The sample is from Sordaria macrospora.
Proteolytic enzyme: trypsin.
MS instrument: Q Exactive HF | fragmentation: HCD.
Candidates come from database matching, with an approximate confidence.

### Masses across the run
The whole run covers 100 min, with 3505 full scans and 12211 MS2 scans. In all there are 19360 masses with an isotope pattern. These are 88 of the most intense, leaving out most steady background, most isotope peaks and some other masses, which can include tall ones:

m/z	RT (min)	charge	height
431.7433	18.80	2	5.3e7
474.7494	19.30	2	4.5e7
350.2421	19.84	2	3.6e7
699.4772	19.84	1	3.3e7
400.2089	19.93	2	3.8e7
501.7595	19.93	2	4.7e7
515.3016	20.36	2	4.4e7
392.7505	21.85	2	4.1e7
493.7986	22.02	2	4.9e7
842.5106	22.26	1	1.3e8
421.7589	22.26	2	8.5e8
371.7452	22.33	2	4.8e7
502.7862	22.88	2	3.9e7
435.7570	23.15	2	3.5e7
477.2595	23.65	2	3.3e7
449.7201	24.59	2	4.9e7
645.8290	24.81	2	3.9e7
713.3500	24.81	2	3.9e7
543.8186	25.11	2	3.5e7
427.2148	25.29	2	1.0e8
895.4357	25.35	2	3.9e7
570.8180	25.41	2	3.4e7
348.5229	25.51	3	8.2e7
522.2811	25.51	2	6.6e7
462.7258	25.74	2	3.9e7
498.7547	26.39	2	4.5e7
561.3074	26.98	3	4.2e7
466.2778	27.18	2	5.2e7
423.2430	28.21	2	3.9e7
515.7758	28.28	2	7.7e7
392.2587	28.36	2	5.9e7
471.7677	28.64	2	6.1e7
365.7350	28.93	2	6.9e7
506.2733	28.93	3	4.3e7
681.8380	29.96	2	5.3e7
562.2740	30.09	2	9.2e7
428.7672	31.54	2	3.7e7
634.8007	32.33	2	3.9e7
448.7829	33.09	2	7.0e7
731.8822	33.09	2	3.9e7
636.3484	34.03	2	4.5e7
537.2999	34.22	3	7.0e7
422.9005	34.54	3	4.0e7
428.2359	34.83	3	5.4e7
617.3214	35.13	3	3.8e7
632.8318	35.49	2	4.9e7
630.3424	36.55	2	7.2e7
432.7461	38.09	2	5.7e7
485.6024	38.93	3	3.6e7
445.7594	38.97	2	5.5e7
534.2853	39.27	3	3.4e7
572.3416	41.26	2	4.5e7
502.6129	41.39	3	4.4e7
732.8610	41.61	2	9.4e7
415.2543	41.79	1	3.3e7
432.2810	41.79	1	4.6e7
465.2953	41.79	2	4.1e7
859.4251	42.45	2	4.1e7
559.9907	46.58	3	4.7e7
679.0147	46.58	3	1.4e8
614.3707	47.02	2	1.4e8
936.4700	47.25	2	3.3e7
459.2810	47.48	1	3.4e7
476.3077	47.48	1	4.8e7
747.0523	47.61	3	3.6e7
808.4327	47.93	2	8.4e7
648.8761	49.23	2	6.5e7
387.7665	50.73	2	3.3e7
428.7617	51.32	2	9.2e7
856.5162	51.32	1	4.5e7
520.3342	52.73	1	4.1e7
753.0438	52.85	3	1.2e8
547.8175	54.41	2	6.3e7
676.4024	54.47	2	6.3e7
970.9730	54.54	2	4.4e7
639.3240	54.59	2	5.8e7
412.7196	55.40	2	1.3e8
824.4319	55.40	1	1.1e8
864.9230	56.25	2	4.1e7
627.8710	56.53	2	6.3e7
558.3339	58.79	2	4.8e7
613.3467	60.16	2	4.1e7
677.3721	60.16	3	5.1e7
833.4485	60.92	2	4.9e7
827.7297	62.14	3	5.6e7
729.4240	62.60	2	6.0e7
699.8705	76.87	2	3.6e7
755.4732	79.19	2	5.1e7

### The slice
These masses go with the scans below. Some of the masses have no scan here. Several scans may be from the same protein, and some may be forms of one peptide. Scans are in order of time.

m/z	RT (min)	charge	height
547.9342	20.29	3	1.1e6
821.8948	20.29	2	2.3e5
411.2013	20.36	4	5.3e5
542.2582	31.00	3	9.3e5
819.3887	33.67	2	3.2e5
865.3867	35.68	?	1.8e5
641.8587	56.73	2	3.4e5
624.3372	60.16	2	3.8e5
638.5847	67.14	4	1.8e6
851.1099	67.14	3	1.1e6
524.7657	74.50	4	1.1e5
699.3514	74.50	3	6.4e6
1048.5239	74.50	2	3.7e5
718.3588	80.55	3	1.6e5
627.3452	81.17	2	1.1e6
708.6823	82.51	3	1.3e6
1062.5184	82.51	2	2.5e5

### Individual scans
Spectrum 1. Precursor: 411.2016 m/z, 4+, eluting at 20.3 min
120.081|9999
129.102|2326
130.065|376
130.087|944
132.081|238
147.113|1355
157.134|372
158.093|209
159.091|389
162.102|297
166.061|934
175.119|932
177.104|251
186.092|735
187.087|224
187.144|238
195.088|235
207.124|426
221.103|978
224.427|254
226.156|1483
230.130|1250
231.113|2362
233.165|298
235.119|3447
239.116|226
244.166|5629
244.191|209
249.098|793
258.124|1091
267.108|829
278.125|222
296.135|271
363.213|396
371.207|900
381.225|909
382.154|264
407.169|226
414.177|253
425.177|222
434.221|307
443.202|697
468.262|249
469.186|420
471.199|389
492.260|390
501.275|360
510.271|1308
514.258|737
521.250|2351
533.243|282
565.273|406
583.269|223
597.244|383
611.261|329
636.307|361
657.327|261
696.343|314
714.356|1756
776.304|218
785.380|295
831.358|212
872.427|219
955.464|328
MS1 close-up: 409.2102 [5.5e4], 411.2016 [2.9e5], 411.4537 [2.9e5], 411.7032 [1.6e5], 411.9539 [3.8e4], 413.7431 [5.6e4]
Candidate peptides:
1) QFLPHM[+15.9949]SAGFEHPK (99%)
Protein: PABS domain-containing protein (SMACR_06606, A0A8S8ZQ55)
Assignments: 120.081: immonium F; 129.102: y1-H2O; 130.087: y1-NH3; 147.113: y1; 207.124: int PH-CO; 226.156: y2-H2O; 235.119: int PH; 239.116: int EH-CO; 244.166: y2; 249.098: int EH-H2O; 258.124: b2-H2O; 267.108: int EH; 363.213: y3-H2O; 371.207: b3-H2O; 381.225: y3; 382.154: int PHM[+15.9949]; 414.177: int FEH; 468.262: b4-H2O; 469.186: int PHM[+15.9949]S; 471.199: int GFEH; 492.260: y4-H2O; 510.271: y4; 597.244: int PHM[+15.9949]SAG; 696.343: y6-H2O; 714.356: y6; 872.427: y8; 955.464: y9-CH4SO

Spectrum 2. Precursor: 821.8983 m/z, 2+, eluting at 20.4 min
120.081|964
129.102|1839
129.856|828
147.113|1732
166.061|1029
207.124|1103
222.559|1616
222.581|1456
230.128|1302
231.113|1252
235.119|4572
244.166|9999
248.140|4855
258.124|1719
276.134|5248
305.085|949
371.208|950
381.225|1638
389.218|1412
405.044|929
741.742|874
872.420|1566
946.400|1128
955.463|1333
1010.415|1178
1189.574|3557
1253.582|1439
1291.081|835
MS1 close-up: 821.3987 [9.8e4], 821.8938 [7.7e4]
Candidate peptides:
1) QFLPHM[+15.9949]SAGFEHPK with an M+1 precursor (90%)
Protein: PABS domain-containing protein (SMACR_06606, A0A8S8ZQ55)
Assignments: 120.081: immonium F; 129.102: y1-H2O; 147.113: y1; 207.124: int PH-CO; 235.119: int PH; 244.166: y2; 248.140: a2; 258.124: b2-H2O; 276.134: b2; 371.208: b3-H2O; 381.225: y3; 389.218: b3; 872.420: y8; 955.463: y9-CH4SO; 1189.574: y11-CH4SO; 1253.582: y11

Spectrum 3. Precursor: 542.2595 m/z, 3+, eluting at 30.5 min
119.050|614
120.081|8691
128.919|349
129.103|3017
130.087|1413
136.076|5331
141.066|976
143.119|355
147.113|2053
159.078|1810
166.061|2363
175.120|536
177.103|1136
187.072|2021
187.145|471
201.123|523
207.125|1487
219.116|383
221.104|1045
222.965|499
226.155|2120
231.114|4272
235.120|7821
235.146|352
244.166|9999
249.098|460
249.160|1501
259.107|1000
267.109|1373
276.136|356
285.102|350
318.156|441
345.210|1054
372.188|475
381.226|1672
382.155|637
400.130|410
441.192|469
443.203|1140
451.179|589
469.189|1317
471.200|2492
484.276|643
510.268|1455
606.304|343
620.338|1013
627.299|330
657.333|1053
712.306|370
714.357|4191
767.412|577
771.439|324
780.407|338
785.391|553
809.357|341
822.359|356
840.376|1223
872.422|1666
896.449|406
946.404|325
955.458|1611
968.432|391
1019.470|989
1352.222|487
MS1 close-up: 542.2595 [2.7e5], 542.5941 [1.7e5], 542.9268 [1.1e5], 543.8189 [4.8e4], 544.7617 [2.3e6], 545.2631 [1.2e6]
Against scan 1, this peptide measures about 17.02 Da lighter. Shared peaks include that scan's y1, y2, y3, y4, y6 and y8.
Candidate peptides:
1) [-17.0265]-QFLPHM[+15.9949]SAGFEHPK (99%)
Protein: PABS domain-containing protein (SMACR_06606, A0A8S8ZQ55)
Assignments: 120.081: immonium F; 129.103: y1-H2O; 130.087: y1-NH3; 141.066: int SA-H2O; 147.113: y1; 159.078: int SA; 207.125: int PH-CO; 226.155: y2-H2O; 231.114: a2; 235.120: int PH; 244.166: y2; 249.098: int EH-H2O; 259.107: b2; 267.109: int EH; 276.136: int AGF; 285.102: int HM[+15.9949]; 372.188: b3; 381.226: y3; 382.155: int PHM[+15.9949]; 469.189: int PHM[+15.9949]S; 471.200: int GFEH; 510.268: y4; 606.304: b5; 627.299: y11^2; 657.333: y5; 714.357: y6; 785.391: y7; 822.359: b7-H2O; 840.376: b7; 872.422: y8; 955.458: y9-CH4SO; 968.432: b9; 1019.470: y9

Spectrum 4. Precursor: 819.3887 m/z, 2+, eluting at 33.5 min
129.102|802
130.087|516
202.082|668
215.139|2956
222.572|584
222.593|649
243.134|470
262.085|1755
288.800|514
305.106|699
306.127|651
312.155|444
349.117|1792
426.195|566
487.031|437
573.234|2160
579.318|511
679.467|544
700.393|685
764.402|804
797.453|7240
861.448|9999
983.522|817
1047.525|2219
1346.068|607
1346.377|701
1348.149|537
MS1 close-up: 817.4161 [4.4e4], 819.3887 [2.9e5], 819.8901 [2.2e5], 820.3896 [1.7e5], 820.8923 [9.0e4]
Candidate peptides:
1) EISNM[+15.9949]WPGQAM[+15.9949]TLK (90%)
Protein: PABS domain-containing protein (SMACR_06606, A0A8S8ZQ55)
Assignments: 129.102: y1-H2O; 130.087: y1-NH3; 202.082: int SN; 215.139: a2; 243.134: b2; 262.085: int NM[+15.9949]; 312.155: b3-H2O; 349.117: int SNM[+15.9949]; 426.195: b4-H2O; 573.234: b5-H2O; 579.318: y5; 764.402: y7; 797.453: y8-CH4SO; 861.448: y8; 1047.525: y9

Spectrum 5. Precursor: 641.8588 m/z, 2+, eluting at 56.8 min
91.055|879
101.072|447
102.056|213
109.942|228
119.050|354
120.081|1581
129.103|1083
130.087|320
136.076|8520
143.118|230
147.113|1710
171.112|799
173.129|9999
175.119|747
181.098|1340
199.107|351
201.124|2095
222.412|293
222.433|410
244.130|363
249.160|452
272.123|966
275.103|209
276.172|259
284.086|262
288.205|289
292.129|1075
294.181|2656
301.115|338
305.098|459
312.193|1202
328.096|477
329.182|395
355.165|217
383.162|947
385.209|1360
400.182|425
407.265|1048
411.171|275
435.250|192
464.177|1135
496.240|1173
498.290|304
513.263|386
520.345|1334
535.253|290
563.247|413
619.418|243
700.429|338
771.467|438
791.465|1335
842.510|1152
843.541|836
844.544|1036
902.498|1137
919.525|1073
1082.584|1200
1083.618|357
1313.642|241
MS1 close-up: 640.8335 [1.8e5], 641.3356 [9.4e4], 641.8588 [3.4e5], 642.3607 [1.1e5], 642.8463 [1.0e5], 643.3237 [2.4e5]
Candidate peptides:
1) SLYQD[+57.0215]VLIFK (90%)
Protein: PABS domain-containing protein (SMACR_06606, A0A8S8ZQ55)
Assignments: 101.072: immonium Q; 120.081: immonium F; 129.103: y1-H2O; 130.087: y1-NH3; 136.076: immonium Y; 147.113: y1; 173.129: a2; 201.124: b2; 244.130: int D[+57.0215]V-CO; 272.123: int D[+57.0215]V; 276.172: y2-H2O; 292.129: int YQ; 294.181: y2; 301.115: int QD[+57.0215]; 385.209: int D[+57.0215]VL; 400.182: int QD[+57.0215]V; 407.265: y3; 464.177: int YQD[+57.0215]; 498.290: int D[+57.0215]VLI; 513.263: int QD[+57.0215]VL; 520.345: y4; 563.247: int YQD[+57.0215]V; 619.418: y5; 791.465: y6; 902.498: y7-NH3; 919.525: y7; 1082.584: y8

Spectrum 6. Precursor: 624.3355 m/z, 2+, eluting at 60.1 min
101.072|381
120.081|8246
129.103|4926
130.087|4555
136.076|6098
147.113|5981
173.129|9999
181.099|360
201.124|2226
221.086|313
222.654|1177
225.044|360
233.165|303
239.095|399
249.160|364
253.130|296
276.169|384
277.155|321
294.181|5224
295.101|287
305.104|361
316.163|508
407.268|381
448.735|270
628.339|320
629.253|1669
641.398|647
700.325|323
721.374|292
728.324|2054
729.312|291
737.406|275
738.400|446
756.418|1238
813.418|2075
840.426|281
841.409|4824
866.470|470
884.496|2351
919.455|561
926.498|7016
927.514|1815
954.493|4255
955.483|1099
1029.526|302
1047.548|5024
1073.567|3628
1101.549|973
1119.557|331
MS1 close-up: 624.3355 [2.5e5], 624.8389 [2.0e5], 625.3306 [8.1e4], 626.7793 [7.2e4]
Relative to scan 5, this peptide measures about 35.05 Da lighter. The peaks in common include that scan's b2, y1, y2 and y3. Shifted by that mass: that scan's y6 to 756.418, y7 to 884.496, y8 to 1047.548.
Candidate peptides:
1) SLYQDVLIFK with a sodium ion in place of a proton (+21.982 Da); the site is not settled (90%)
Protein: PABS domain-containing protein (SMACR_06606, A0A8S8ZQ55)
Assignments: 101.072: immonium Q; 120.081: immonium F; 129.103: y1-H2O; 130.087: y1-NH3; 136.076: immonium Y; 147.113: y1; 173.129: a2; 201.124: b2; 276.169: y2-H2O; 277.155: y2-NH3; 294.181: y2; 407.268: y3; 629.253: b5; 700.325: a6; 728.324: b6; 756.418: y6; 813.418: a7; 841.409: b7; 866.470: y7-H2O; 884.496: y7; 926.498: a8; 954.493: b8; 1029.526: y8-H2O; 1047.548: y8; 1073.567: a9; 1101.549: b9

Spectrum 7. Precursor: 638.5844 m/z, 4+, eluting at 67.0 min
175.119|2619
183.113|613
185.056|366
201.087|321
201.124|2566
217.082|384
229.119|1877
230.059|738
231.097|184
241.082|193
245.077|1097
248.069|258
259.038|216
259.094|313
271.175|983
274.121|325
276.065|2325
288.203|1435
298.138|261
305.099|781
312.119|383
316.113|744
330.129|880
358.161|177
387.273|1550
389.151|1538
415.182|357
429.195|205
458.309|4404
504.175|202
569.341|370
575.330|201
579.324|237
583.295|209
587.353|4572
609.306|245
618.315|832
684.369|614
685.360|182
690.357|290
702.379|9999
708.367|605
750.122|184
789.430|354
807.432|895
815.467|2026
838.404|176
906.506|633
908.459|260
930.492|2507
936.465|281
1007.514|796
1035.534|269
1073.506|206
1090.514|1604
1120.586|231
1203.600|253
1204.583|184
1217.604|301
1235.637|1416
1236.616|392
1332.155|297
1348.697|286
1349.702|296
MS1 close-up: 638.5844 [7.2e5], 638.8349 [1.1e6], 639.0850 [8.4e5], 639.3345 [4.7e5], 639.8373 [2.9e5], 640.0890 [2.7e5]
Candidate peptides:
1) EVVKHDVVEEAILC[+57.0215]DIDEAVIR (99%)
Protein: PABS domain-containing protein (SMACR_06606, A0A8S8ZQ55)
Assignments: 175.119: y1; 201.087: int EA; 201.124: a2; 217.082: int DE-CO; 229.119: b2; 231.097: int EE-CO; 241.082: int EE-H2O; 245.077: int DE; 248.069: int C[+57.0215]D-CO; 259.094: int EE; 271.175: y2-NH3; 274.121: int LC[+57.0215]; 276.065: int C[+57.0215]D; 288.203: y2; 312.119: int EEA-H2O; 316.113: int DEA; 330.129: int EEA; 358.161: int VEE; 387.273: y3; 389.151: int LC[+57.0215]D; 415.182: int DEAV; 429.195: int VEEA; 458.309: y4; 504.175: int C[+57.0215]DID; 569.341: y5-H2O; 575.330: b5-H2O; 587.353: y5; 609.306: b11-H2O^2; 618.315: b11^2; 684.369: y6-H2O; 685.360: y6-NH3; 690.357: b6-H2O; 702.379: y6; 708.367: b6; 789.430: b7-H2O; 807.432: b7; 815.467: y7; 906.506: b8; 930.492: y8; 1035.534: b9; 1073.506: y9-NH3; 1090.514: y9; 1203.600: y10; 1217.604: b11-H2O; 1235.637: b11; 1348.697: b12; 1349.702: b12+i

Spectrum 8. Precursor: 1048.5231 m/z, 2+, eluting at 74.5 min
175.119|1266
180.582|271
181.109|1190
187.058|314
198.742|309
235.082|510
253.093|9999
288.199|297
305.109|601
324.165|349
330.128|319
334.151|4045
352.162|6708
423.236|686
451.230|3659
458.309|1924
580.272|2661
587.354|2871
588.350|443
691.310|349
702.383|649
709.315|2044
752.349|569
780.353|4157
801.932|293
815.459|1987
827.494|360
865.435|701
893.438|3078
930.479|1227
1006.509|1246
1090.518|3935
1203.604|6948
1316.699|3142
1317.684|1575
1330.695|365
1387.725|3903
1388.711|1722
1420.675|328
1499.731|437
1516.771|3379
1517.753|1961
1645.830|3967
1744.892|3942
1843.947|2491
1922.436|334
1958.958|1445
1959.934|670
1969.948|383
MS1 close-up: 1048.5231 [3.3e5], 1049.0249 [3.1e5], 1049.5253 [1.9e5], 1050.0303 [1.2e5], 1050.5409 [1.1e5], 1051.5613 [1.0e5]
Relative to scan 7, the neutral mass is about 455.28 Da lighter. Shared peaks include that scan's y1, y4, y5, y6, y7, y9 and y10. Moved by the same mass: scan 7's b6 to 253.093 (b2 here), b7 to 352.162 (b3 here), b8 to 451.230 (b4 here), b11 to 780.353 (b7 here), b12 to 893.438 (b8 here).
Candidate peptides:
1) HDVVEEAILC[+57.0215]DIDEAVIR (99%)
Protein: PABS domain-containing protein (SMACR_06606, A0A8S8ZQ55)
Assignments: 175.119: y1; 235.082: b2-H2O; 253.093: b2; 324.165: a3; 330.128: int EEA; 334.151: b3-H2O; 352.162: b3; 423.236: a4; 451.230: b4; 458.309: y4; 580.272: b5; 587.354: y5; 691.310: b6-H2O; 702.383: y6; 709.315: b6; 780.353: b7; 815.459: y7; 893.438: b8; 1090.518: y9; 1203.604: y10; 1316.699: y11; 1387.725: y12; 1499.731: y13-NH3; 1516.771: y13; 1744.892: y15; 1843.947: y16; 1958.958: y17

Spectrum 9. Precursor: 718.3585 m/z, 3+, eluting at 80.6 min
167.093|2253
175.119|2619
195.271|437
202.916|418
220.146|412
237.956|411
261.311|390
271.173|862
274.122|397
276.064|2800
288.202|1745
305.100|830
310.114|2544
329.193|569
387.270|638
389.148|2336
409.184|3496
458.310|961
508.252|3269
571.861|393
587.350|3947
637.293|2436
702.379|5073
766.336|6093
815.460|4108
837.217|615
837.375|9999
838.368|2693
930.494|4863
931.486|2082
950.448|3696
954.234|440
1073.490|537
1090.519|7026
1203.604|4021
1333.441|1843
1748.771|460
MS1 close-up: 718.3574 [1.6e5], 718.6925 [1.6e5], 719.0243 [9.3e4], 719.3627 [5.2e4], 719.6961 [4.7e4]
Candidate peptides:
1) H[+57.0215]DVVEEAILC[+57.0215]DIDEAVIR (40%)
2) HD[+57.0215]VVEEAILC[+57.0215]DIDEAVIR (20%)
3) [+57.0215]-HDVVEEAILC[+57.0215]DIDEAVIR (15%)
Protein: PABS domain-containing protein (SMACR_06606, A0A8S8ZQ55), if the peptide is right
Assignments (top candidate): 167.093: a1; 175.119: y1; 271.173: y2-NH3; 274.122: int LC[+57.0215]; 276.064: int C[+57.0215]D; 288.202: y2; 310.114: b2; 387.270: y3; 389.148: int LC[+57.0215]D; 409.184: b3; 458.310: y4; 508.252: b4; 587.350: y5; 637.293: b5; 702.379: y6; 766.336: b6; 815.460: y7; 837.375: b7; 930.494: y8; 950.448: b8; 1073.490: y9-NH3; 1090.519: y9; 1203.604: y10; 1748.771: b15-H2O

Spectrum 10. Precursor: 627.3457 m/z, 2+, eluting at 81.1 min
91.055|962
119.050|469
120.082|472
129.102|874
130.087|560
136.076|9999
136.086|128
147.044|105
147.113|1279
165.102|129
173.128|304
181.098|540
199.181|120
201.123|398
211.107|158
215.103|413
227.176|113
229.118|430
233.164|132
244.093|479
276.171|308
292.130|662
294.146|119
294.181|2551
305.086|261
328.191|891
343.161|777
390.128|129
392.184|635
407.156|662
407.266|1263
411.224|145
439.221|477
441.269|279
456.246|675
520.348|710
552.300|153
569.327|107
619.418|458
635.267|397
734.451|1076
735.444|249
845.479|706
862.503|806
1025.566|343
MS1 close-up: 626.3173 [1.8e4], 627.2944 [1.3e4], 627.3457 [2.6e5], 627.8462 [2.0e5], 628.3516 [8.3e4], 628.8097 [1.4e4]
Against scan 5, this peptide measures about 29.03 Da lighter. The peaks in common include that scan's y1, y2, y3, y4 and y5.
Candidate peptides:
1) [+27.9949]-SLYQDVLIFK (80%)
2) S[+27.9949]LYQDVLIFK (10%)
Protein: PABS domain-containing protein (SMACR_06606, A0A8S8ZQ55)
Assignments (top candidate): 120.082: immonium F; 129.102: y1-H2O; 130.087: y1-NH3; 136.076: immonium Y; 147.113: y1; 199.181: int LI-CO; 201.123: a2; 211.107: b2-H2O; 215.103: int DV; 227.176: int LI; 229.118: b2; 244.093: int QD; 276.171: y2-H2O; 292.130: int YQ; 294.181: y2; 343.161: int QDV; 392.184: b3; 407.156: int YQD; 407.266: y3; 441.269: int DVLI; 456.246: int QDVL; 520.348: y4; 619.418: y5; 635.267: b5; 734.451: y6; 845.479: y7-NH3; 862.503: y7; 1025.566: y8

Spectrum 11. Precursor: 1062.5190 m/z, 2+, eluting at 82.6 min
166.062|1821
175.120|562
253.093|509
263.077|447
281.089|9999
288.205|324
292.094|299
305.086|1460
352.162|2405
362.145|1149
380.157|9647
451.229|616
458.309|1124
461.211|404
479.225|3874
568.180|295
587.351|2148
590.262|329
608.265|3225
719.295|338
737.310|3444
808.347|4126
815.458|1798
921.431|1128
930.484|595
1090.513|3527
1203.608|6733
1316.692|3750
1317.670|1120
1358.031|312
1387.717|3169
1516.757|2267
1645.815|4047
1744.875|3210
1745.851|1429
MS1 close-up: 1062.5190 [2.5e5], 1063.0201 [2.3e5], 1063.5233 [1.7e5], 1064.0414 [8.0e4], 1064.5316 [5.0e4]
Against scan 8, this peptide measures about 27.99 Da heavier. Shared peaks include scan 8's y5, y7, y9, y10, y11, y12, y13 and y15. Moved by the same mass: scan 8's b2 to 281.089, b3 to 380.157, b4 to 479.225, b5 to 608.265, b6 to 737.310.
Candidate peptides:
1) [+27.9949]-HDVVEEAILC[+57.0215]DIDEAVIR (90%)
Protein: PABS domain-containing protein (SMACR_06606, A0A8S8ZQ55)
Assignments: 166.062: b1; 175.120: y1; 253.093: a2; 263.077: b2-H2O; 281.089: b2; 288.205: y2; 352.162: a3; 362.145: b3-H2O; 380.157: b3; 451.229: a4; 458.309: y4; 461.211: b4-H2O; 479.225: b4; 587.351: y5; 590.262: b5-H2O; 608.265: b5; 719.295: b6-H2O; 737.310: b6; 808.347: b7; 815.458: y7; 921.431: b8; 930.484: y8; 1090.513: y9; 1203.608: y10; 1316.692: y11; 1387.717: y12; 1516.757: y13; 1645.815: y14; 1744.875: y15

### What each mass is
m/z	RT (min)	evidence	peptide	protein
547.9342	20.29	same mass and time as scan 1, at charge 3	QFLPHM[+15.9949]SAGFEHPK	PABS domain-containing protein (A0A8S8ZQ55)
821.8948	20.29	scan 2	QFLPHM[+15.9949]SAGFEHPK with an M+1 precursor	PABS domain-containing protein (A0A8S8ZQ55)
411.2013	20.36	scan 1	QFLPHM[+15.9949]SAGFEHPK	PABS domain-containing protein (A0A8S8ZQ55)
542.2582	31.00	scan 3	[-17.0265]-QFLPHM[+15.9949]SAGFEHPK	PABS domain-containing protein (A0A8S8ZQ55)
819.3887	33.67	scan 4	EISNM[+15.9949]WPGQAM[+15.9949]TLK	PABS domain-containing protein (A0A8S8ZQ55)
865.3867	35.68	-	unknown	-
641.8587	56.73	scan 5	SLYQD[+57.0215]VLIFK	PABS domain-containing protein (A0A8S8ZQ55)
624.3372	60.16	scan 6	SLYQDVLIFK plus a sodium ion in place of a proton (+21.982 Da), site not determined	PABS domain-containing protein (A0A8S8ZQ55)
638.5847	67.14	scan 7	EVVKHDVVEEAILC[+57.0215]DIDEAVIR	PABS domain-containing protein (A0A8S8ZQ55)
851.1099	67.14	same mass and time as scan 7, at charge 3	EVVKHDVVEEAILC[+57.0215]DIDEAVIR	PABS domain-containing protein (A0A8S8ZQ55)
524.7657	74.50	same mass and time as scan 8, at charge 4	HDVVEEAILC[+57.0215]DIDEAVIR	PABS domain-containing protein (A0A8S8ZQ55)
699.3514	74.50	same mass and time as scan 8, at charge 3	HDVVEEAILC[+57.0215]DIDEAVIR	PABS domain-containing protein (A0A8S8ZQ55)
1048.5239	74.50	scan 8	HDVVEEAILC[+57.0215]DIDEAVIR	PABS domain-containing protein (A0A8S8ZQ55)
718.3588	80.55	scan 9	H[+57.0215]DVVEEAILC[+57.0215]DIDEAVIR (only a guess)	PABS domain-containing protein (A0A8S8ZQ55), if the peptide is right
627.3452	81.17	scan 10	[+27.9949]-SLYQDVLIFK (site uncertain)	PABS domain-containing protein (A0A8S8ZQ55)
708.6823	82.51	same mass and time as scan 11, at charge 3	[+27.9949]-HDVVEEAILC[+57.0215]DIDEAVIR	PABS domain-containing protein (A0A8S8ZQ55)
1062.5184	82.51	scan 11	[+27.9949]-HDVVEEAILC[+57.0215]DIDEAVIR	PABS domain-containing protein (A0A8S8ZQ55)

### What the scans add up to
- Scans 1, 2, 3, 4, 5, 6, 7, 8, 10 and 11: 5 peptides of PABS domain-containing protein (SMACR_06606, A0A8S8ZQ55). These scans cover residues 16-29, 39-48, 103-124 and 128-141 of its 291 residues. Scan 9 may belong here too.